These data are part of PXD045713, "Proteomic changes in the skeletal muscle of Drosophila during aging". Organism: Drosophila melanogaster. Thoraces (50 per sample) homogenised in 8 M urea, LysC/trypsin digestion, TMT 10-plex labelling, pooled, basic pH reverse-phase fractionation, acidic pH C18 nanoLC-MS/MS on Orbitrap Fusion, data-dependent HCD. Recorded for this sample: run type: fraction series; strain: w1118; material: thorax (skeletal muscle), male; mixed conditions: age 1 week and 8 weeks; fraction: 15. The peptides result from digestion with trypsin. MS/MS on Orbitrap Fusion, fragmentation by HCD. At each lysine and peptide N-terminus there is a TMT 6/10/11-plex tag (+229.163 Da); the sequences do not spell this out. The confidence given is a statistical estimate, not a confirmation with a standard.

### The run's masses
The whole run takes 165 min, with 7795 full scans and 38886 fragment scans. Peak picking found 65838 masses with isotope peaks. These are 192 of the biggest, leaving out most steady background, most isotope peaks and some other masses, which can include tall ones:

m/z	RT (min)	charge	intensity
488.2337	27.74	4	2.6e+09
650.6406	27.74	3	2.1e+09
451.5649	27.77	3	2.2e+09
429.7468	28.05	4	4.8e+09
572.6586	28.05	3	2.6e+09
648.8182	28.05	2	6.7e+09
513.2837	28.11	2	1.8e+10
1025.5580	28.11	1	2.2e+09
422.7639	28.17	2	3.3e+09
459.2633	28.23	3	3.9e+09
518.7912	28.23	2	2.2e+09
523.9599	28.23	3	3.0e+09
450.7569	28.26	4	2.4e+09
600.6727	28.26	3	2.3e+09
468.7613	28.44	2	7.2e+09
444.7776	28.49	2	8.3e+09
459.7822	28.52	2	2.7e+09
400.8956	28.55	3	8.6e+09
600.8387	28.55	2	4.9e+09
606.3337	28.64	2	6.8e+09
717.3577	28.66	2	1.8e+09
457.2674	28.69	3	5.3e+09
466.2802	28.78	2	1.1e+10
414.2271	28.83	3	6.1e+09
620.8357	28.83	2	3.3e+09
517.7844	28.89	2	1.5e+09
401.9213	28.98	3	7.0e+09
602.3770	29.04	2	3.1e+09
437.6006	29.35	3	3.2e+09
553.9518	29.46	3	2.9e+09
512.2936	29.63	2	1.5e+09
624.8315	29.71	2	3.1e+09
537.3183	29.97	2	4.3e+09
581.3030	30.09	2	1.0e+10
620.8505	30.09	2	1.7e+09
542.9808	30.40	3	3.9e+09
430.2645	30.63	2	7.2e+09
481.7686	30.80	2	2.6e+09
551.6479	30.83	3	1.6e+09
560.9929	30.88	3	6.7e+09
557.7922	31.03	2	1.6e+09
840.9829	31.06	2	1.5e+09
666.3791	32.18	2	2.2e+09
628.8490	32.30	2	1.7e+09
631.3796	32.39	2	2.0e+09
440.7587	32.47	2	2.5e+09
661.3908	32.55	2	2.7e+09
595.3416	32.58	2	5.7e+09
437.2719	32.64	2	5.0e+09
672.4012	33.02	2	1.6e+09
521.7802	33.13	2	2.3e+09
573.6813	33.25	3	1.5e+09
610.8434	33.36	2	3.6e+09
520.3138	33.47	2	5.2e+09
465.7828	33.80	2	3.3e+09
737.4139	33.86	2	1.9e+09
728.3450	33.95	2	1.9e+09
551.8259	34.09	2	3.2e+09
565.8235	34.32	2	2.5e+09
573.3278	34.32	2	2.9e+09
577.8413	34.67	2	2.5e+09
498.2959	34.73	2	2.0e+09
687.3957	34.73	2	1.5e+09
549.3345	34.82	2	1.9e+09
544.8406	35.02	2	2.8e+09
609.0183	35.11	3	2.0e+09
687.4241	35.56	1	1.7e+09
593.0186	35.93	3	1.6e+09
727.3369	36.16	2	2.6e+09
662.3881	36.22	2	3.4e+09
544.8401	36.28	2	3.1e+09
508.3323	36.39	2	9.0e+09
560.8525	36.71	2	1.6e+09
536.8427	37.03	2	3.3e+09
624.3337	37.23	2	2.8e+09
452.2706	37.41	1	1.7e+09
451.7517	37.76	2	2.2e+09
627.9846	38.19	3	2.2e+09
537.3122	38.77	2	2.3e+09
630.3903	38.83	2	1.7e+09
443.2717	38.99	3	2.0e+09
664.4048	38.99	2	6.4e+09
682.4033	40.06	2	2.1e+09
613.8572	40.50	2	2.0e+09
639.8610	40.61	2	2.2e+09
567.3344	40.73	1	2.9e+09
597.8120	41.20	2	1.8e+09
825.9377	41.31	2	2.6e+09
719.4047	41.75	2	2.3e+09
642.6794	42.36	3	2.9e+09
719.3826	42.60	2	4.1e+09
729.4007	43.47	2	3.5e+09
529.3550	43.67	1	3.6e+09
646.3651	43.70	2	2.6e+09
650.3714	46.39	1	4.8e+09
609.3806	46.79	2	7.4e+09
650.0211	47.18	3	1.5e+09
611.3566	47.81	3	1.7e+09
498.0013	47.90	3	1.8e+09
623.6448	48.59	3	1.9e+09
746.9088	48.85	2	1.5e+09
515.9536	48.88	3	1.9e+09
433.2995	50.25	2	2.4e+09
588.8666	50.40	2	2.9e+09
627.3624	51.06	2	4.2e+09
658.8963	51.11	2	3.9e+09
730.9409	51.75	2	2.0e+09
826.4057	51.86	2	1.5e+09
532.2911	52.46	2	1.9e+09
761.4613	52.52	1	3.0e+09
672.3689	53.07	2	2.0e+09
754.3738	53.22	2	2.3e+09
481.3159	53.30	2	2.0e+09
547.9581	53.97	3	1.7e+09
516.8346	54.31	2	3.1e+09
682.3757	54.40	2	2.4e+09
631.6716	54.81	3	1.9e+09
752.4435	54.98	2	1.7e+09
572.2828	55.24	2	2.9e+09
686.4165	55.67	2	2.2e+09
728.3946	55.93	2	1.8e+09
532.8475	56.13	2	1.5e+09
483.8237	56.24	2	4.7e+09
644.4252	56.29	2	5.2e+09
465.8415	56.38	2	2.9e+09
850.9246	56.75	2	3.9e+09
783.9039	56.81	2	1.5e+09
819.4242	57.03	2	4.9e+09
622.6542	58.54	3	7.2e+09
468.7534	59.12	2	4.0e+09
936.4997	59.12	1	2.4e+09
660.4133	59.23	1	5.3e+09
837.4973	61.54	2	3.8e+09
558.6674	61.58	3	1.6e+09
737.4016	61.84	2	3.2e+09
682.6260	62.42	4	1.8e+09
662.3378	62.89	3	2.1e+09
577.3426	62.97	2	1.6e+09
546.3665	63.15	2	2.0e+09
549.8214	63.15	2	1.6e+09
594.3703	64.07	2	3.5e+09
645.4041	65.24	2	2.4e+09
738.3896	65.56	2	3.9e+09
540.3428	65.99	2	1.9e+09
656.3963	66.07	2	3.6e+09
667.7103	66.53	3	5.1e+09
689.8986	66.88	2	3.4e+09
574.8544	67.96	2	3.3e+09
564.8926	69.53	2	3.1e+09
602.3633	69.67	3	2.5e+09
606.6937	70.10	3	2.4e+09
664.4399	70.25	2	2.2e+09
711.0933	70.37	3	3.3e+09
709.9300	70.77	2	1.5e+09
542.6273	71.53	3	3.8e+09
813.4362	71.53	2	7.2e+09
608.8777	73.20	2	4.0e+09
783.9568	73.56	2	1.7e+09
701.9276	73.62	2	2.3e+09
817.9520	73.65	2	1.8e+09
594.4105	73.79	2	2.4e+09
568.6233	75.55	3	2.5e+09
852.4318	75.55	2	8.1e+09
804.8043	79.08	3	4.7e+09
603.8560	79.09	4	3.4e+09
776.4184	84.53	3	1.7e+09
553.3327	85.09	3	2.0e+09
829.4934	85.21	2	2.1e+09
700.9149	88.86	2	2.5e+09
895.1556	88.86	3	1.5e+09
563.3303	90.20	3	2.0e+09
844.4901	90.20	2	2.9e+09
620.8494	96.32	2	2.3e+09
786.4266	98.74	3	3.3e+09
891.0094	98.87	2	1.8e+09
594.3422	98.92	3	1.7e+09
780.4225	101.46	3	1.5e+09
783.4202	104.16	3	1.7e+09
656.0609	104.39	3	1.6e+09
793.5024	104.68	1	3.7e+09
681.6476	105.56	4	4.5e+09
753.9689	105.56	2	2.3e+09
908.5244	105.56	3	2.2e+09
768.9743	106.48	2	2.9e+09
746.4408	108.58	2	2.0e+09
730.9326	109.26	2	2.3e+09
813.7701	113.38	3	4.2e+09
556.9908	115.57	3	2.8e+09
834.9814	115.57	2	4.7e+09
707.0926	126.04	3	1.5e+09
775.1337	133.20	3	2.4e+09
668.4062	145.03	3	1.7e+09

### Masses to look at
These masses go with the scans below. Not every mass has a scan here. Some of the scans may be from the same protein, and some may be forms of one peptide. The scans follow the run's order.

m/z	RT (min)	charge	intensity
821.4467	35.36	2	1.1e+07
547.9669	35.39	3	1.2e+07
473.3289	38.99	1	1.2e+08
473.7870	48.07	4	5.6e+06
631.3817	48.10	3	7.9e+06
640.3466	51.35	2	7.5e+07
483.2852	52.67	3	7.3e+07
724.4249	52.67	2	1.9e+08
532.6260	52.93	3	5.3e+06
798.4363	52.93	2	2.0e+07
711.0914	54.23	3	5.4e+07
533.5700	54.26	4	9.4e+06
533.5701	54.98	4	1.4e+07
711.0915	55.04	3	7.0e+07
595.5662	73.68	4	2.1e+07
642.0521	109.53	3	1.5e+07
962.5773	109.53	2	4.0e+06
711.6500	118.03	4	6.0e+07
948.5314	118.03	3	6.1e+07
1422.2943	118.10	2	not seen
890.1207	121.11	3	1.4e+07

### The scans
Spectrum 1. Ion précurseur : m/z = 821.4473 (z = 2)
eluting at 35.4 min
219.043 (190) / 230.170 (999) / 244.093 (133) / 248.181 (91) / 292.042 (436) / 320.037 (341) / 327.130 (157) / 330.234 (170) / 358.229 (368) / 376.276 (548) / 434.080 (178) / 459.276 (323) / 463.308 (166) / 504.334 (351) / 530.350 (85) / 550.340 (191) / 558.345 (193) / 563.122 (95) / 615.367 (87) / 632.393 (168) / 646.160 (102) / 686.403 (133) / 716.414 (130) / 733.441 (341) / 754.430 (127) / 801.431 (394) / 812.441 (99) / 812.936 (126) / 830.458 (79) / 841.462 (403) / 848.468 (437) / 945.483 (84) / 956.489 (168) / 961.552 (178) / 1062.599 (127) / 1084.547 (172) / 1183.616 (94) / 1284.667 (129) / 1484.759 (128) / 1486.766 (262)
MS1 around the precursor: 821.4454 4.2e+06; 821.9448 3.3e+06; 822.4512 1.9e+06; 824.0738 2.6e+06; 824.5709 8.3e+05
Best candidate: QTVQDSGFSSK [confident]
Ions assigned:
219.043 (190) "unassigned" / 230.170 (999) "cleaved tag" / 244.093 (133) "QD internal" / 248.181 (91) "unassigned" / 292.042 (436) "unassigned" / 320.037 (341) "unassigned" / 327.130 (157) "unassigned" / 330.234 (170) "a1" / 358.229 (368) "b1" / 376.276 (548) "y1" / 434.080 (178) "unassigned" / 459.276 (323) "b2" / 463.308 (166) "y2" / 504.334 (351) "unassigned" / 530.350 (85) "a3" / 550.340 (191) "y3" / 558.345 (193) "b3" / 563.122 (95) "unassigned" / 615.367 (87) "unassigned" / 632.393 (168) "unassigned" / 646.160 (102) "unassigned" / 686.403 (133) "b4" / 716.414 (130) "unassigned" / 733.441 (341) "unassigned" / 754.430 (127) "y5" / 801.431 (394) "b5" / 812.441 (99) "precursor-18^2+" / 812.936 (126) "precursor-17^2+" / 830.458 (79) "unassigned" / 841.462 (403) "y6" / 848.468 (437) "unassigned" / 945.483 (84) "b7" / 956.489 (168) "y7" / 961.552 (178) "unassigned" / 1062.599 (127) "unassigned" / 1084.547 (172) "y8" / 1183.616 (94) "y9" / 1284.667 (129) "y10" / 1484.759 (128) "unassigned" / 1486.766 (262) "unassigned"

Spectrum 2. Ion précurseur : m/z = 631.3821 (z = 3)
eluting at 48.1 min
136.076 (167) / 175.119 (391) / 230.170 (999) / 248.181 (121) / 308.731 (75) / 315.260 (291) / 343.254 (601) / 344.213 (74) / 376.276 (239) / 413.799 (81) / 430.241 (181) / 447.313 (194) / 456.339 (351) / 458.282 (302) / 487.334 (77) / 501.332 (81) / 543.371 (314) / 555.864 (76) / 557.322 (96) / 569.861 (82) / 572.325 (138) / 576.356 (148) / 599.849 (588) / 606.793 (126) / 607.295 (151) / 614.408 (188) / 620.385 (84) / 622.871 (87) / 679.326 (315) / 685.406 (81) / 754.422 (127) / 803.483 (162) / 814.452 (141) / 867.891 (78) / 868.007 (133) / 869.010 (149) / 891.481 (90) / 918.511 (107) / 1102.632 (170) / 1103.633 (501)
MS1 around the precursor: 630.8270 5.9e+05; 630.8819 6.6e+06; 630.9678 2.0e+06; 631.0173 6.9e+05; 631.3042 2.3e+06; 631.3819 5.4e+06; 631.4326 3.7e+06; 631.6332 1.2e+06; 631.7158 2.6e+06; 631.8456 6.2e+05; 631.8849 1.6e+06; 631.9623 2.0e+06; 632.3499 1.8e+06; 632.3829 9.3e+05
Best candidate: GKPLFHTLLHDR [fairly confident]
Ions assigned:
136.076 (167) "unassigned" / 175.119 (391) "y1" / 230.170 (999) "cleaved tag" / 248.181 (121) "unassigned" / 308.731 (75) "unassigned" / 315.260 (291) "unassigned" / 343.254 (601) "unassigned" / 344.213 (74) "unassigned" / 376.276 (239) "unassigned" / 413.799 (81) "unassigned" / 430.241 (181) "unassigned" / 447.313 (194) "unassigned" / 456.339 (351) "unassigned" / 458.282 (302) "unassigned" / 487.334 (77) "unassigned" / 501.332 (81) "b5^2+" / 543.371 (314) "unassigned" / 555.864 (76) "unassigned" / 557.322 (96) "unassigned" / 569.861 (82) "b6^2+" / 572.325 (138) "unassigned" / 576.356 (148) "unassigned" / 599.849 (588) "unassigned" / 606.793 (126) "unassigned" / 607.295 (151) "unassigned" / 614.408 (188) "unassigned" / 620.385 (84) "b7^2+" / 622.871 (87) "unassigned" / 679.326 (315) "unassigned" / 685.406 (81) "unassigned" / 754.422 (127) "y6" / 803.483 (162) "y11^2+" / 814.452 (141) "unassigned" / 867.891 (78) "unassigned" / 868.007 (133) "unassigned" / 869.010 (149) "unassigned" / 891.481 (90) "y7" / 918.511 (107) "unassigned" / 1102.632 (170) "unassigned" / 1103.633 (501) "unassigned"

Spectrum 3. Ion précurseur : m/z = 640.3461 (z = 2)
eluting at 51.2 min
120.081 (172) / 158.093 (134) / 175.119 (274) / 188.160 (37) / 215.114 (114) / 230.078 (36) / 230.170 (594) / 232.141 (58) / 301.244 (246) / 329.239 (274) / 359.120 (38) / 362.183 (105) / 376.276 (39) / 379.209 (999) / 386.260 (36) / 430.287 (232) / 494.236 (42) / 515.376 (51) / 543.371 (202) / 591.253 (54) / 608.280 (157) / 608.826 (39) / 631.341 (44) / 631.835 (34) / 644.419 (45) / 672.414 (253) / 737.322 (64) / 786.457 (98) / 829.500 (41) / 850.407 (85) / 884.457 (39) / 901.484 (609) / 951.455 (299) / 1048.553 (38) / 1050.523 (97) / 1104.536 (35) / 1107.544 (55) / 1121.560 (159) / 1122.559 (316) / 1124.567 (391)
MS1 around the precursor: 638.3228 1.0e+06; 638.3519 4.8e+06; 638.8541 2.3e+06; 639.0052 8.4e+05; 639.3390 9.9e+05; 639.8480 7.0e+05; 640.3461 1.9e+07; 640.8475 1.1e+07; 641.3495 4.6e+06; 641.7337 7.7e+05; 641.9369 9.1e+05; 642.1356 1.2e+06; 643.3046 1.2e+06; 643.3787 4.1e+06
Best candidate: VTLENDFGR [confident]
Ions assigned:
120.081 (172) "imm F" / 158.093 (134) "y1-17" / 175.119 (274) "y1" / 188.160 (37) "unassigned" / 215.114 (114) "y2-17" / 230.078 (36) "ND internal" / 230.170 (594) "cleaved tag" / 232.141 (58) "y2" / 301.244 (246) "a1" / 329.239 (274) "b1" / 359.120 (38) "END internal" / 362.183 (105) "y3-17" / 376.276 (39) "unassigned" / 379.209 (999) "y3" / 386.260 (36) "unassigned" / 430.287 (232) "b2" / 494.236 (42) "y4" / 515.376 (51) "a3" / 543.371 (202) "b3" / 591.253 (54) "y5-17" / 608.280 (157) "y5" / 608.826 (39) "unassigned" / 631.341 (44) "precursor-18^2+" / 631.835 (34) "precursor-17^2+" / 644.419 (45) "a4" / 672.414 (253) "b4" / 737.322 (64) "y6" / 786.457 (98) "b5" / 829.500 (41) "unassigned" / 850.407 (85) "y7" / 884.457 (39) "b6-17" / 901.484 (609) "b6" / 951.455 (299) "y8" / 1048.553 (38) "b7" / 1050.523 (97) "unassigned" / 1104.536 (35) "unassigned" / 1107.544 (55) "unassigned" / 1121.560 (159) "unassigned" / 1122.559 (316) "unassigned" / 1124.567 (391) "unassigned"

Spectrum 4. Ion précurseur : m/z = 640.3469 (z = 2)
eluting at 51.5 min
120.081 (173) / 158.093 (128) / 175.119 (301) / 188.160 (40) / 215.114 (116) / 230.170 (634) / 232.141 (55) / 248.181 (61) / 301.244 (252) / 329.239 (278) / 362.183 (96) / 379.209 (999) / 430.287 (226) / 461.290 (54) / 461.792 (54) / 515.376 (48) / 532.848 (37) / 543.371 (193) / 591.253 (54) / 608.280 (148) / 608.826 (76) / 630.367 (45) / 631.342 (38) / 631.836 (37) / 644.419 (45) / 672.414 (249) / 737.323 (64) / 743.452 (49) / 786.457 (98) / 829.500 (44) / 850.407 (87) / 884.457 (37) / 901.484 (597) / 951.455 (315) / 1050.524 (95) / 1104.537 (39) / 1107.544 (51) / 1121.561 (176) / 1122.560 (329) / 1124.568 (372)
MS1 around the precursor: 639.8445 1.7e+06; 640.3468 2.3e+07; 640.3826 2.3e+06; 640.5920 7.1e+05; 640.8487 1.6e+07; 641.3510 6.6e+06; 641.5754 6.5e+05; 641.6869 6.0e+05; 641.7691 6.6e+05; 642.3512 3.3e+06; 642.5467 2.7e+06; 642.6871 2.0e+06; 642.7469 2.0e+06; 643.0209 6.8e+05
Same precursor as scan 3 and at about the same time. Shared peaks include scan 3's b6, y1, y2, y3, y5, y6, y7 and y8.
Best candidate: VTLENDFGR [confident]
Ions assigned:
120.081 (173) "imm F" / 158.093 (128) "y1-17" / 175.119 (301) "y1" / 188.160 (40) "unassigned" / 215.114 (116) "y2-17" / 230.170 (634) "cleaved tag" / 232.141 (55) "y2" / 248.181 (61) "unassigned" / 301.244 (252) "a1" / 329.239 (278) "b1" / 362.183 (96) "y3-17" / 379.209 (999) "y3" / 430.287 (226) "b2" / 461.290 (54) "unassigned" / 461.792 (54) "unassigned" / 515.376 (48) "a3" / 532.848 (37) "unassigned" / 543.371 (193) "b3" / 591.253 (54) "y5-17" / 608.280 (148) "y5" / 608.826 (76) "unassigned" / 630.367 (45) "unassigned" / 631.342 (38) "precursor-18^2+" / 631.836 (37) "precursor-17^2+" / 644.419 (45) "a4" / 672.414 (249) "b4" / 737.323 (64) "y6" / 743.452 (49) "unassigned" / 786.457 (98) "b5" / 829.500 (44) "unassigned" / 850.407 (87) "y7" / 884.457 (37) "b6-17" / 901.484 (597) "b6" / 951.455 (315) "y8" / 1050.524 (95) "unassigned" / 1104.537 (39) "unassigned" / 1107.544 (51) "unassigned" / 1121.561 (176) "unassigned" / 1122.560 (329) "unassigned" / 1124.568 (372) "unassigned"

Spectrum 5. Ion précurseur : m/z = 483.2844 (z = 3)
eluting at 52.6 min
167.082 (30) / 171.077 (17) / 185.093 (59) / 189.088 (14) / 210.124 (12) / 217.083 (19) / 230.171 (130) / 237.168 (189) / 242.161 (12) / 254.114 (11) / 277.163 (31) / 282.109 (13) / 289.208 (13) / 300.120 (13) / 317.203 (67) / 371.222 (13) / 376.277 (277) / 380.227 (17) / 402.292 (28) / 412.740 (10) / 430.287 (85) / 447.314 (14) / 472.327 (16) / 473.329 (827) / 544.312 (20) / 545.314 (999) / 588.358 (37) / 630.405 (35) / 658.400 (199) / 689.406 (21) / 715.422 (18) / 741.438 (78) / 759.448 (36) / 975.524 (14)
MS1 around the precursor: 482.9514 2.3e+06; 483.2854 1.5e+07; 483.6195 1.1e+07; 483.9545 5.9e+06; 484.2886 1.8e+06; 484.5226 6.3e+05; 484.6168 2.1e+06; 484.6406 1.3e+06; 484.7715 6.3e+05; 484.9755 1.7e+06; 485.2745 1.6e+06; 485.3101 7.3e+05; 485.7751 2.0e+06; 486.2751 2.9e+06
Best candidate: SIDITTDPK [confident]
Ions assigned:
167.082 (30) "unassigned" / 171.077 (17) "unassigned" / 185.093 (59) "unassigned" / 189.088 (14) "TD-28 internal" / 210.124 (12) "unassigned" / 217.083 (19) "TD internal" / 230.171 (130) "cleaved tag" / 237.168 (189) "y2^2+" / 242.161 (12) "unassigned" / 254.114 (11) "unassigned" / 277.163 (31) "unassigned" / 282.109 (13) "unassigned" / 289.208 (13) "a1" / 300.120 (13) "unassigned" / 317.203 (67) "b1" / 371.222 (13) "unassigned" / 376.277 (277) "y1" / 380.227 (17) "unassigned" / 402.292 (28) "a2" / 412.740 (10) "unassigned" / 430.287 (85) "b2" / 447.314 (14) "unassigned" / 472.327 (16) "unassigned" / 473.329 (827) "y2" / 544.312 (20) "unassigned" / 545.314 (999) "b3" / 588.358 (37) "y3" / 630.405 (35) "a4" / 658.400 (199) "b4" / 689.406 (21) "y4" / 715.422 (18) "unassigned" / 741.438 (78) "b5-18" / 759.448 (36) "b5" / 975.524 (14) "b7"

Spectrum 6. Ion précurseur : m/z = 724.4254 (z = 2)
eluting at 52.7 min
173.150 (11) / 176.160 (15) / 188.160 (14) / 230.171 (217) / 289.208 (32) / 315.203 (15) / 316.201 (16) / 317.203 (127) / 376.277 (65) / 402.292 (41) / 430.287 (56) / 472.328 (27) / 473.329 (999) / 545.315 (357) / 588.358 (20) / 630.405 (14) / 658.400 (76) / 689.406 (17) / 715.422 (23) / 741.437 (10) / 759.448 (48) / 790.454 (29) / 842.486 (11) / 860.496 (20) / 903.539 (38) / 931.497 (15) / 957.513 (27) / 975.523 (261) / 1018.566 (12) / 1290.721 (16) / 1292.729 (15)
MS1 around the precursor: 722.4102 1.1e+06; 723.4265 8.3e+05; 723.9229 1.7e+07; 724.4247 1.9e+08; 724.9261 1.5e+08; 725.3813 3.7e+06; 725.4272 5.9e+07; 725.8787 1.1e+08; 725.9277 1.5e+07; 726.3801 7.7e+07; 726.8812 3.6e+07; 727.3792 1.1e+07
The same neutral mass as scan 5, at another charge and at about the same time. Recurring here: that scan's b3, b4, b5, b7, y1, y2, y3 and y4.
Best candidate: SIDITTDPK [confident]
Ions assigned:
173.150 (11) "unassigned" / 176.160 (15) "unassigned" / 188.160 (14) "unassigned" / 230.171 (217) "cleaved tag" / 289.208 (32) "a1" / 315.203 (15) "unassigned" / 316.201 (16) "unassigned" / 317.203 (127) "b1" / 376.277 (65) "y1" / 402.292 (41) "a2" / 430.287 (56) "b2" / 472.328 (27) "unassigned" / 473.329 (999) "y2" / 545.315 (357) "b3" / 588.358 (20) "y3" / 630.405 (14) "a4" / 658.400 (76) "b4" / 689.406 (17) "y4" / 715.422 (23) "precursor-18^2+" / 741.437 (10) "b5-18" / 759.448 (48) "b5" / 790.454 (29) "y5" / 842.486 (11) "b6-18" / 860.496 (20) "b6" / 903.539 (38) "y6" / 931.497 (15) "unassigned" / 957.513 (27) "b7-18" / 975.523 (261) "b7" / 1018.566 (12) "y7" / 1290.721 (16) "unassigned" / 1292.729 (15) "unassigned"

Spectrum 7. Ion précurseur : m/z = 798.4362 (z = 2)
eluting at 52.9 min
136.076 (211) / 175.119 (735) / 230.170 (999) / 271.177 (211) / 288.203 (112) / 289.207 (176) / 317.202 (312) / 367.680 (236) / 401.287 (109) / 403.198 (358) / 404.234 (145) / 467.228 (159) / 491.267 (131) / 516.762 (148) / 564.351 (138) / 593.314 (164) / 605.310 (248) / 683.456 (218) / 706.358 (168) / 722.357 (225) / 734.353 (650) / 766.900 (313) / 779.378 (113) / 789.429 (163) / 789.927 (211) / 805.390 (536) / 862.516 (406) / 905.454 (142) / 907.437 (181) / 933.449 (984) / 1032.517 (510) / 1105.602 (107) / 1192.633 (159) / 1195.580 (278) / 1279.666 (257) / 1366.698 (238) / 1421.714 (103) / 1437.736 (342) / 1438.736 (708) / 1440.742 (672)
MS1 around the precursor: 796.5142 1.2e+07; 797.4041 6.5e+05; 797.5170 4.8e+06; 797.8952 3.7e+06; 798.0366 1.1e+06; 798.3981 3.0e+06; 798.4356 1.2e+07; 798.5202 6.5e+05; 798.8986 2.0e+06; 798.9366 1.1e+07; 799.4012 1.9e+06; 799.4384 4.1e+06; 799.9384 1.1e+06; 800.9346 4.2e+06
Best candidate: SSSNEAQVYLLR [confident]
Ions assigned:
136.076 (211) "imm Y" / 175.119 (735) "y1" / 230.170 (999) "cleaved tag" / 271.177 (211) "y2-17" / 288.203 (112) "y2" / 289.207 (176) "a1" / 317.202 (312) "b1" / 367.680 (236) "unassigned" / 401.287 (109) "y3" / 403.198 (358) "unassigned" / 404.234 (145) "b2" / 467.228 (159) "unassigned" / 491.267 (131) "b3" / 516.762 (148) "unassigned" / 564.351 (138) "y4" / 593.314 (164) "unassigned" / 605.310 (248) "b4" / 683.456 (218) "unassigned" / 706.358 (168) "a5" / 722.357 (225) "unassigned" / 734.353 (650) "b5" / 766.900 (313) "unassigned" / 779.378 (113) "unassigned" / 789.429 (163) "precursor-18^2+" / 789.927 (211) "precursor-17^2+" / 805.390 (536) "b6" / 862.516 (406) "y7" / 905.454 (142) "a7" / 907.437 (181) "unassigned" / 933.449 (984) "b7" / 1032.517 (510) "b8" / 1105.602 (107) "y9" / 1192.633 (159) "y10" / 1195.580 (278) "b9" / 1279.666 (257) "y11" / 1366.698 (238) "unassigned" / 1421.714 (103) "unassigned" / 1437.736 (342) "unassigned" / 1438.736 (708) "unassigned" / 1440.742 (672) "unassigned"

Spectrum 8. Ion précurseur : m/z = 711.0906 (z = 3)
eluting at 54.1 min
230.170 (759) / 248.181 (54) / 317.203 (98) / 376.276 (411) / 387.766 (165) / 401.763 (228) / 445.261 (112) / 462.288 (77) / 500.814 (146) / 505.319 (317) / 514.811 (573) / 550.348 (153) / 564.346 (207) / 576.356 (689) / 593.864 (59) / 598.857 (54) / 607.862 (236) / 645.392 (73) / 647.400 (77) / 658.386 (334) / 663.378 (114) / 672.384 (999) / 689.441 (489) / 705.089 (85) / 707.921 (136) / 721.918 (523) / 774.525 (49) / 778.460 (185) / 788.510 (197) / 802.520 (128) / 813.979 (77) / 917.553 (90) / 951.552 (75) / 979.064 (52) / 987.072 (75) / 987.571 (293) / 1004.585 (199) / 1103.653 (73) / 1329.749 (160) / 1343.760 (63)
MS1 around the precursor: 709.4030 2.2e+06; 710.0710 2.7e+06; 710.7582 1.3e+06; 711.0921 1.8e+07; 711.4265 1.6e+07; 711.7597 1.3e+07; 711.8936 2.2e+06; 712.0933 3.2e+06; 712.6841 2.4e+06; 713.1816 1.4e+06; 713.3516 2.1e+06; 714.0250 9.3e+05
Best candidate: SQKPEVSEVIAEK [confident]
Ions assigned:
230.170 (759) "cleaved tag" / 248.181 (54) "unassigned" / 317.203 (98) "b1" / 376.276 (411) "y1" / 387.766 (165) "unassigned" / 401.763 (228) "b3^2+" / 445.261 (112) "b2" / 462.288 (77) "unassigned" / 500.814 (146) "unassigned" / 505.319 (317) "y2" / 514.811 (573) "b5^2+" / 550.348 (153) "unassigned" / 564.346 (207) "b6^2+" / 576.356 (689) "y3" / 593.864 (59) "unassigned" / 598.857 (54) "b7-18^2+" / 607.862 (236) "b7^2+" / 645.392 (73) "unassigned" / 647.400 (77) "unassigned" / 658.386 (334) "unassigned" / 663.378 (114) "b8-18^2+" / 672.384 (999) "b8^2+" / 689.441 (489) "y4" / 705.089 (85) "precursor-18^3+" / 707.921 (136) "unassigned" / 721.918 (523) "b9^2+" / 774.525 (49) "a3" / 778.460 (185) "b10^2+" / 788.510 (197) "y5" / 802.520 (128) "b3" / 813.979 (77) "b11^2+" / 917.553 (90) "y6" / 951.552 (75) "unassigned" / 979.064 (52) "unassigned" / 987.072 (75) "unassigned" / 987.571 (293) "unassigned" / 1004.585 (199) "y7" / 1103.653 (73) "y8" / 1329.749 (160) "y10" / 1343.760 (63) "b8"

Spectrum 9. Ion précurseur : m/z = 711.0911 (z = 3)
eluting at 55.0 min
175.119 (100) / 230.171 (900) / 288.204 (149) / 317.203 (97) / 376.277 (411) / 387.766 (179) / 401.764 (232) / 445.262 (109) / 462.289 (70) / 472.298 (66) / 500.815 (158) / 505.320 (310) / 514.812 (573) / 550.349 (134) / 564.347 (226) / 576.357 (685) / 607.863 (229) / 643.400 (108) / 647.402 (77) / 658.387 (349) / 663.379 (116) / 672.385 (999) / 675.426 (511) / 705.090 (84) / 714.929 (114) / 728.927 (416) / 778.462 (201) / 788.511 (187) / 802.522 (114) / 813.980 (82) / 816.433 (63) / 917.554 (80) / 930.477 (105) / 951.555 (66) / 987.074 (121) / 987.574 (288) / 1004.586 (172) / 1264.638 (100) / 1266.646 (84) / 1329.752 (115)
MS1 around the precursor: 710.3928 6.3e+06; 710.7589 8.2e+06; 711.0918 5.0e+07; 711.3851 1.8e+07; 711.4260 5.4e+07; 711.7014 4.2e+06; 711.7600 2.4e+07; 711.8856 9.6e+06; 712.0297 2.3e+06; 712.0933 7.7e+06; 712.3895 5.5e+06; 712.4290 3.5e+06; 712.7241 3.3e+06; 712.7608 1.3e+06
Best candidate: SQKPEVSEIVAEK [confident]
Ions assigned:
175.119 (100) "unassigned" / 230.171 (900) "cleaved tag" / 288.204 (149) "unassigned" / 317.203 (97) "b1" / 376.277 (411) "y1" / 387.766 (179) "unassigned" / 401.764 (232) "b3^2+" / 445.262 (109) "b2" / 462.289 (70) "unassigned" / 472.298 (66) "unassigned" / 500.815 (158) "unassigned" / 505.320 (310) "y2" / 514.812 (573) "b5^2+" / 550.349 (134) "unassigned" / 564.347 (226) "b6^2+" / 576.357 (685) "y3" / 607.863 (229) "b7^2+" / 643.400 (108) "unassigned" / 647.402 (77) "unassigned" / 658.387 (349) "unassigned" / 663.379 (116) "b8-18^2+" / 672.385 (999) "b8^2+" / 675.426 (511) "y4" / 705.090 (84) "precursor-18^3+" / 714.929 (114) "unassigned" / 728.927 (416) "b9^2+" / 778.462 (201) "b10^2+" / 788.511 (187) "y5" / 802.522 (114) "b3" / 813.980 (82) "b11^2+" / 816.433 (63) "unassigned" / 917.554 (80) "y6" / 930.477 (105) "unassigned" / 951.555 (66) "unassigned" / 987.074 (121) "unassigned" / 987.574 (288) "unassigned" / 1004.586 (172) "y7" / 1264.638 (100) "unassigned" / 1266.646 (84) "unassigned" / 1329.752 (115) "y10"

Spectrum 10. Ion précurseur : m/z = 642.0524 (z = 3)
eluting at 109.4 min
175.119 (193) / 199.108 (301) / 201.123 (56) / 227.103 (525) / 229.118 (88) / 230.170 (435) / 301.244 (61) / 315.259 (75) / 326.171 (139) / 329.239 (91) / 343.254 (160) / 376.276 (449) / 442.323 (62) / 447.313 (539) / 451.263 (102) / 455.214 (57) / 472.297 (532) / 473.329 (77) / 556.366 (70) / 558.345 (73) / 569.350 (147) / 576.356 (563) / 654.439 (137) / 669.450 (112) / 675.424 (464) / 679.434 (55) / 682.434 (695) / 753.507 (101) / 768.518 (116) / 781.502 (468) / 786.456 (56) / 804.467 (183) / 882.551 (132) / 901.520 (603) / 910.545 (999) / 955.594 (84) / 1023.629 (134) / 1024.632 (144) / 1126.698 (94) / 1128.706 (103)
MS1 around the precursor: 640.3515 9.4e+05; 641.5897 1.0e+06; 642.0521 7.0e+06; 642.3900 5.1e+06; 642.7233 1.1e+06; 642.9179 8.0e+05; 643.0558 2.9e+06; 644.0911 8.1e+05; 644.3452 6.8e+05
Best candidate: IEPLVEIPEVEAK [confident]
Ions assigned:
175.119 (193) "unassigned" / 199.108 (301) "EP-28 internal" / 201.123 (56) "VE-28 internal" / 227.103 (525) "EP internal" / 229.118 (88) "VE internal" / 230.170 (435) "cleaved tag" / 301.244 (61) "unassigned" / 315.259 (75) "a1" / 326.171 (139) "PEV internal" / 329.239 (91) "unassigned" / 343.254 (160) "b1" / 376.276 (449) "y1" / 442.323 (62) "unassigned" / 447.313 (539) "y2" / 451.263 (102) "y6^2+" / 455.214 (57) "PEVE internal" / 472.297 (532) "b2" / 473.329 (77) "unassigned" / 556.366 (70) "unassigned" / 558.345 (73) "y3-18" / 569.350 (147) "b3" / 576.356 (563) "y3" / 654.439 (137) "a4" / 669.450 (112) "unassigned" / 675.424 (464) "y4" / 679.434 (55) "unassigned" / 682.434 (695) "b4" / 753.507 (101) "a5" / 768.518 (116) "unassigned" / 781.502 (468) "b5" / 786.456 (56) "y5-18" / 804.467 (183) "y5" / 882.551 (132) "a6" / 901.520 (603) "y6" / 910.545 (999) "b6" / 955.594 (84) "unassigned" / 1023.629 (134) "b7" / 1024.632 (144) "b7 isotope" / 1126.698 (94) "unassigned" / 1128.706 (103) "unassigned"

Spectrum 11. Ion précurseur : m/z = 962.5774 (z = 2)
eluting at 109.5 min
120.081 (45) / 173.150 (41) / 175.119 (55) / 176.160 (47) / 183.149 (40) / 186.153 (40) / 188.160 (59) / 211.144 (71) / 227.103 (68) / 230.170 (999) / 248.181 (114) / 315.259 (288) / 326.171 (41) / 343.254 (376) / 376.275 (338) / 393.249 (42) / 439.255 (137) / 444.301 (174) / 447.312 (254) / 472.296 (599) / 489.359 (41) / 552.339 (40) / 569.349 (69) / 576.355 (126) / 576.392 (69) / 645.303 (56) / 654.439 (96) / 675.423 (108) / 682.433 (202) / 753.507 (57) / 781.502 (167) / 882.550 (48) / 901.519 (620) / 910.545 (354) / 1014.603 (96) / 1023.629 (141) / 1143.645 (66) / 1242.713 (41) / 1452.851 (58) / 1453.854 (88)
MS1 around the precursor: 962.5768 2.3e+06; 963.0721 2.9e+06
Same neutral mass as scan 10, at another charge and at about the same time. Shared peaks include scan 10's b5, b6, b7, y1, y2, y3, y4 and y6.
Best candidate: IEPLVEIPEVEAK [confident]
Ions assigned:
120.081 (45) "unassigned" / 173.150 (41) "unassigned" / 175.119 (55) "unassigned" / 176.160 (47) "unassigned" / 183.149 (40) "PL-28 internal" / 186.153 (40) "unassigned" / 188.160 (59) "unassigned" / 211.144 (71) "PL internal" / 227.103 (68) "EP internal" / 230.170 (999) "cleaved tag" / 248.181 (114) "unassigned" / 315.259 (288) "a1" / 326.171 (41) "PEV internal" / 343.254 (376) "b1" / 376.275 (338) "y1" / 393.249 (42) "unassigned" / 439.255 (137) "EPLV internal" / 444.301 (174) "a2" / 447.312 (254) "y2" / 472.296 (599) "b2" / 489.359 (41) "unassigned" / 552.339 (40) "PLVEI internal" / 569.349 (69) "b3" / 576.355 (126) "y3" / 576.392 (69) "unassigned" / 645.303 (56) "unassigned" / 654.439 (96) "a4" / 675.423 (108) "y4" / 682.433 (202) "b4" / 753.507 (57) "a5" / 781.502 (167) "b5" / 882.550 (48) "a6" / 901.519 (620) "y6" / 910.545 (354) "b6" / 1014.603 (96) "y7" / 1023.629 (141) "b7" / 1143.645 (66) "y8" / 1242.713 (41) "y9" / 1452.851 (58) "y11" / 1453.854 (88) "y11 isotope"

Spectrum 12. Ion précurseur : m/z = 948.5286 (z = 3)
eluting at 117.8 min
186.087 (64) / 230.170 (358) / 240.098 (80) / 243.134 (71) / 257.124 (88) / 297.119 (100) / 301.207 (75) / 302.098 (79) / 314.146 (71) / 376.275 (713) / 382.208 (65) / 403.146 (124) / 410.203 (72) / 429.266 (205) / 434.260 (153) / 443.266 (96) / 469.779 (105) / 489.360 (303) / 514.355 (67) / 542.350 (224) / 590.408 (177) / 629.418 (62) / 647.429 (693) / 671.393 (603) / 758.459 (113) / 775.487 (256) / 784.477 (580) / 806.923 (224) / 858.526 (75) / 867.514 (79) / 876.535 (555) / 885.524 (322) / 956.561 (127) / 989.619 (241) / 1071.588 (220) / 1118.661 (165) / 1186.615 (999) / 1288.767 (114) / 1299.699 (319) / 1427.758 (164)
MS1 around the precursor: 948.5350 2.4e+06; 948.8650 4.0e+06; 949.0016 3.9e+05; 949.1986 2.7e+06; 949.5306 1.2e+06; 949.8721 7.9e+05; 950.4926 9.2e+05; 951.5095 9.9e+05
Best candidate: AQIELTADDIQQGLEITQGTIK [confident]
Ions assigned:
186.087 (64) "QG internal" / 230.170 (358) "cleaved tag" / 240.098 (80) "unassigned" / 243.134 (71) "IE internal" / 257.124 (88) "QQ internal" / 297.119 (100) "unassigned" / 301.207 (75) "b1" / 302.098 (79) "ADD internal" / 314.146 (71) "QQG internal" / 376.275 (713) "y1" / 382.208 (65) "unassigned" / 403.146 (124) "TADD internal" / 410.203 (72) "unassigned" / 429.266 (205) "b2" / 434.260 (153) "unassigned" / 443.266 (96) "unassigned" / 469.779 (105) "unassigned" / 489.360 (303) "y2" / 514.355 (67) "a3" / 542.350 (224) "b3" / 590.408 (177) "y3" / 629.418 (62) "y4-18" / 647.429 (693) "y4" / 671.393 (603) "b4" / 758.459 (113) "y5-17" / 775.487 (256) "y5" / 784.477 (580) "b5" / 806.923 (224) "unassigned" / 858.526 (75) "y6-18" / 867.514 (79) "b6-18" / 876.535 (555) "y6" / 885.524 (322) "b6" / 956.561 (127) "b7" / 989.619 (241) "y7" / 1071.588 (220) "b8" / 1118.661 (165) "y8" / 1186.615 (999) "b9" / 1288.767 (114) "y10" / 1299.699 (319) "b10" / 1427.758 (164) "b11"

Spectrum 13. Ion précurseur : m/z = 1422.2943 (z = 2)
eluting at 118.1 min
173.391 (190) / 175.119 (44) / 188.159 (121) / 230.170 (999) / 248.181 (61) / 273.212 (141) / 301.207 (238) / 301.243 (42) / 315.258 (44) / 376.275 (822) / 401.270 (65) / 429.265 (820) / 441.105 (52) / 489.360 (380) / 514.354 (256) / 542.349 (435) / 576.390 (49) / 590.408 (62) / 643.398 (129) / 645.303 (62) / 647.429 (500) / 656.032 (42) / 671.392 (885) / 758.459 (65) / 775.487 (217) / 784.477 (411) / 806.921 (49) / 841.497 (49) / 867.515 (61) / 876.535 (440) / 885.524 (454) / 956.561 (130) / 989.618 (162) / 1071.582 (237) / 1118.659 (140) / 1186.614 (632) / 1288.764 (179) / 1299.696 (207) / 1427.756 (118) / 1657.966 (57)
Same neutral mass as scan 12, at another charge and at about the same time. The peaks in common include that scan's y2, y3, y4, y5, y6, y7, y8 and y10.
Best candidate: AQIELTADDIQQGLEITQGTIK [confident]
Ions assigned:
173.391 (190) "unassigned" / 175.119 (44) "unassigned" / 188.159 (121) "unassigned" / 230.170 (999) "cleaved tag" / 248.181 (61) "unassigned" / 273.212 (141) "a1" / 301.207 (238) "b1" / 301.243 (42) "unassigned" / 315.258 (44) "unassigned" / 376.275 (822) "y1" / 401.270 (65) "a2" / 429.265 (820) "b2" / 441.105 (52) "unassigned" / 489.360 (380) "y2" / 514.354 (256) "a3" / 542.349 (435) "b3" / 576.390 (49) "unassigned" / 590.408 (62) "y3" / 643.398 (129) "a4" / 645.303 (62) "unassigned" / 647.429 (500) "y4" / 656.032 (42) "unassigned" / 671.392 (885) "b4" / 758.459 (65) "y5-17" / 775.487 (217) "y5" / 784.477 (411) "b5" / 806.921 (49) "unassigned" / 841.497 (49) "unassigned" / 867.515 (61) "b6-18" / 876.535 (440) "y6" / 885.524 (454) "b6" / 956.561 (130) "b7" / 989.618 (162) "y7" / 1071.582 (237) "b8" / 1118.659 (140) "y8" / 1186.614 (632) "b9" / 1288.764 (179) "y10" / 1299.696 (207) "b10" / 1427.756 (118) "b11" / 1657.966 (57) "y13"

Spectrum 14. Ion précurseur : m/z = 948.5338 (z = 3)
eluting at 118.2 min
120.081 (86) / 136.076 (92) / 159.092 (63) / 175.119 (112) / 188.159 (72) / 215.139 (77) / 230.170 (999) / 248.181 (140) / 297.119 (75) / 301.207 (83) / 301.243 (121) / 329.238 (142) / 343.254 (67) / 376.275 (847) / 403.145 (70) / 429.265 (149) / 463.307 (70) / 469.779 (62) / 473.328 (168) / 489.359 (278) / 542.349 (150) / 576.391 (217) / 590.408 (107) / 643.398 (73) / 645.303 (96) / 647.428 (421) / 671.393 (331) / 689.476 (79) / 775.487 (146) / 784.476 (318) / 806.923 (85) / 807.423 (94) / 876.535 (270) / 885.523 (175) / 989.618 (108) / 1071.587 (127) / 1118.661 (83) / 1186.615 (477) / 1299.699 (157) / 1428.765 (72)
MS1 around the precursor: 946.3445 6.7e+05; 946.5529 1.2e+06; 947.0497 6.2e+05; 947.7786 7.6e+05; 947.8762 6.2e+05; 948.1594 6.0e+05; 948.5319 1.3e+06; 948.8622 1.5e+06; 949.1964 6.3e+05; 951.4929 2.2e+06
Same neutral mass as scan 13, in a different charge state and at about the same time. Recurring here: that scan's y1, y2, y3, y4, y5, y6, y7 and y8.
Best candidate: AQIELTADDIQQGLEITQGTIK [confident]
Ions assigned:
120.081 (86) "unassigned" / 136.076 (92) "unassigned" / 159.092 (63) "unassigned" / 175.119 (112) "unassigned" / 188.159 (72) "unassigned" / 215.139 (77) "LT internal" / 230.170 (999) "cleaved tag" / 248.181 (140) "unassigned" / 297.119 (75) "unassigned" / 301.207 (83) "b1" / 301.243 (121) "unassigned" / 329.238 (142) "unassigned" / 343.254 (67) "unassigned" / 376.275 (847) "y1" / 403.145 (70) "TADD internal" / 429.265 (149) "b2" / 463.307 (70) "unassigned" / 469.779 (62) "unassigned" / 473.328 (168) "unassigned" / 489.359 (278) "y2" / 542.349 (150) "b3" / 576.391 (217) "unassigned" / 590.408 (107) "y3" / 643.398 (73) "a4" / 645.303 (96) "unassigned" / 647.428 (421) "y4" / 671.393 (331) "b4" / 689.476 (79) "unassigned" / 775.487 (146) "y5" / 784.476 (318) "b5" / 806.923 (85) "unassigned" / 807.423 (94) "unassigned" / 876.535 (270) "y6" / 885.523 (175) "b6" / 989.618 (108) "y7" / 1071.587 (127) "b8" / 1118.661 (83) "y8" / 1186.615 (477) "b9" / 1299.699 (157) "b10" / 1428.765 (72) "unassigned"

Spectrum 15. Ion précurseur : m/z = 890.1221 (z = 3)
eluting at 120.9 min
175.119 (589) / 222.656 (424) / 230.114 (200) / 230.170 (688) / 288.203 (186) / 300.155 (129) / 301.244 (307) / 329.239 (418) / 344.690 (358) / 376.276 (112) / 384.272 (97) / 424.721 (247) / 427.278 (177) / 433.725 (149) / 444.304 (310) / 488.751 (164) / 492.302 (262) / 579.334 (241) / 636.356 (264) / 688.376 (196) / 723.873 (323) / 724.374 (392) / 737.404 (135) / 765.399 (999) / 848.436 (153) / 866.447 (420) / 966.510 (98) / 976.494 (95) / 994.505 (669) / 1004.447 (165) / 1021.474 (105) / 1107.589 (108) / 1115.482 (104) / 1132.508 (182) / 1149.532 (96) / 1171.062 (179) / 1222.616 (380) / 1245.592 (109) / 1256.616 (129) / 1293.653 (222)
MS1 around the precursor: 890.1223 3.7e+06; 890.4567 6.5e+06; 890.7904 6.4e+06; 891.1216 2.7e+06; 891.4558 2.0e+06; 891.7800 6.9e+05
Best candidate: VYSGETQIDALIQSMDEDIRR [confident]
Ions assigned:
175.119 (589) "y1" / 222.656 (424) "y3^2+" / 230.114 (200) "TQ internal" / 230.170 (688) "cleaved tag" / 288.203 (186) "unassigned" / 300.155 (129) "IDA internal" / 301.244 (307) "a1" / 329.239 (418) "b1" / 344.690 (358) "y5^2+" / 376.276 (112) "unassigned" / 384.272 (97) "unassigned" / 424.721 (247) "unassigned" / 427.278 (177) "y3-17" / 433.725 (149) "unassigned" / 444.304 (310) "y3" / 488.751 (164) "unassigned" / 492.302 (262) "b2" / 579.334 (241) "b3" / 636.356 (264) "b4" / 688.376 (196) "y5" / 723.873 (323) "y12^2+" / 724.374 (392) "y12^2+ isotope" / 737.404 (135) "a5" / 765.399 (999) "b5" / 848.436 (153) "b6-18" / 866.447 (420) "b6" / 966.510 (98) "a7" / 976.494 (95) "b7-18" / 994.505 (669) "b7" / 1004.447 (165) "y8-17" / 1021.474 (105) "y8" / 1107.589 (108) "b8" / 1115.482 (104) "unassigned" / 1132.508 (182) "y9-17" / 1149.532 (96) "y9" / 1171.062 (179) "unassigned" / 1222.616 (380) "b9" / 1245.592 (109) "y10-17" / 1256.616 (129) "unassigned" / 1293.653 (222) "b10"

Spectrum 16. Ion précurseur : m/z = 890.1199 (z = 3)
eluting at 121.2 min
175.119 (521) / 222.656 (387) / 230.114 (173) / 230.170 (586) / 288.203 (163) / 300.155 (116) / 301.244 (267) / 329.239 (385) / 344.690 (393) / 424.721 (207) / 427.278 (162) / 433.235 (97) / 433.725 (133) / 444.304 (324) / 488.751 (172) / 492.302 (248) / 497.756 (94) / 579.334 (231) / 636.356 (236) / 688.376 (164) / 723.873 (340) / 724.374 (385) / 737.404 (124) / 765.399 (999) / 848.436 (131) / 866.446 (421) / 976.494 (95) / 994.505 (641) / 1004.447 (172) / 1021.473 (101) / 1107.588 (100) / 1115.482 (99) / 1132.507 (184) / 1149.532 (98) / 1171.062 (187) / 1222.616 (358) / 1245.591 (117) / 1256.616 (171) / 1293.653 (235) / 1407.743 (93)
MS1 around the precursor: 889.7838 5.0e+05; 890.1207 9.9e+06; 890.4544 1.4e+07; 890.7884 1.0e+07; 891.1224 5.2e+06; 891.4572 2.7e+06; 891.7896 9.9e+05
Same precursor as scan 15 and at about the same time. Recurring here: scan 15's y1, y3, y3^2+, y5, y5^2+, y8, y9 and y12^2+.
Best candidate: VYSGETQIDALIQSMDEDIRR [confident]
Ions assigned:
175.119 (521) "y1" / 222.656 (387) "y3^2+" / 230.114 (173) "TQ internal" / 230.170 (586) "cleaved tag" / 288.203 (163) "unassigned" / 300.155 (116) "IDA internal" / 301.244 (267) "a1" / 329.239 (385) "b1" / 344.690 (393) "y5^2+" / 424.721 (207) "unassigned" / 427.278 (162) "y3-17" / 433.235 (97) "unassigned" / 433.725 (133) "unassigned" / 444.304 (324) "y3" / 488.751 (172) "unassigned" / 492.302 (248) "b2" / 497.756 (94) "unassigned" / 579.334 (231) "b3" / 636.356 (236) "b4" / 688.376 (164) "y5" / 723.873 (340) "y12^2+" / 724.374 (385) "y12^2+ isotope" / 737.404 (124) "a5" / 765.399 (999) "b5" / 848.436 (131) "b6-18" / 866.446 (421) "b6" / 976.494 (95) "b7-18" / 994.505 (641) "b7" / 1004.447 (172) "y8-17" / 1021.473 (101) "y8" / 1107.588 (100) "b8" / 1115.482 (99) "unassigned" / 1132.507 (184) "y9-17" / 1149.532 (98) "y9" / 1171.062 (187) "unassigned" / 1222.616 (358) "b9" / 1245.591 (117) "y10-17" / 1256.616 (171) "unassigned" / 1293.653 (235) "b10" / 1407.743 (93) "unassigned"

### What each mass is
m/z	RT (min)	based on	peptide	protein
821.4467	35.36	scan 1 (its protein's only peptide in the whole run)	QTVQDSGFSSK	RE68569p (Q8SYC3) (rests on one peptide)
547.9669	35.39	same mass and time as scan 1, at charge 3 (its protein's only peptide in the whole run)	QTVQDSGFSSK	RE68569p (Q8SYC3) (rests on one peptide)
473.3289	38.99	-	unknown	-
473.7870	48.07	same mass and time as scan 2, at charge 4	GKPLFHTLLHDR	Strn-Mlck
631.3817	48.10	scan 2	GKPLFHTLLHDR	Strn-Mlck
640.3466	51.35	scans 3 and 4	VTLENDFGR	Strn-Mlck
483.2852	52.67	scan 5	SIDITTDPK	Akap200
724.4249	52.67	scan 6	SIDITTDPK	Akap200
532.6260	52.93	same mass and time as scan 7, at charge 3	SSSNEAQVYLLR	Strn-Mlck
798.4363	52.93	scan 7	SSSNEAQVYLLR	Strn-Mlck
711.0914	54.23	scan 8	SQKPEVSEVIAEK	Strn-Mlck
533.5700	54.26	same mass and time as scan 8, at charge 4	SQKPEVSEVIAEK	Strn-Mlck
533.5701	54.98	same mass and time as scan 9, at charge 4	SQKPEVSEIVAEK	Strn-Mlck
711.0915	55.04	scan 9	SQKPEVSEIVAEK	Strn-Mlck
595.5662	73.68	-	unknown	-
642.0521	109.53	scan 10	IEPLVEIPEVEAK	Akap200
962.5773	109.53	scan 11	IEPLVEIPEVEAK	Akap200
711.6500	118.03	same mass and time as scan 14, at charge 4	AQIELTADDIQQGLEITQGTIK	Strn-Mlck
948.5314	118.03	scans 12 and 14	AQIELTADDIQQGLEITQGTIK	Strn-Mlck
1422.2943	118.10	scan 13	AQIELTADDIQQGLEITQGTIK	Strn-Mlck
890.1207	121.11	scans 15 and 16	VYSGETQIDALIQSMDEDIRR	Strn-Mlck

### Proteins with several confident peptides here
- Scans 2, 3, 4, 7, 8, 9, 12, 13, 14, 15 and 16: 7 peptides of Stretchin-Mlck, isoform U (Strn-Mlck, A0A0B4KG35). These scans cover residues 1080-1100, 1158-1179, 1588-1599, 2803-2815, 2998-3010, 5782-5793 and 7011-7019 of its 8255 residues.
- Scans 5, 6, 10 and 11: 2 peptides of A-kinase anchor protein 200 (Akap200, Q9VLL3). These scans cover residues 9-17 and 417-429 of its 753 residues.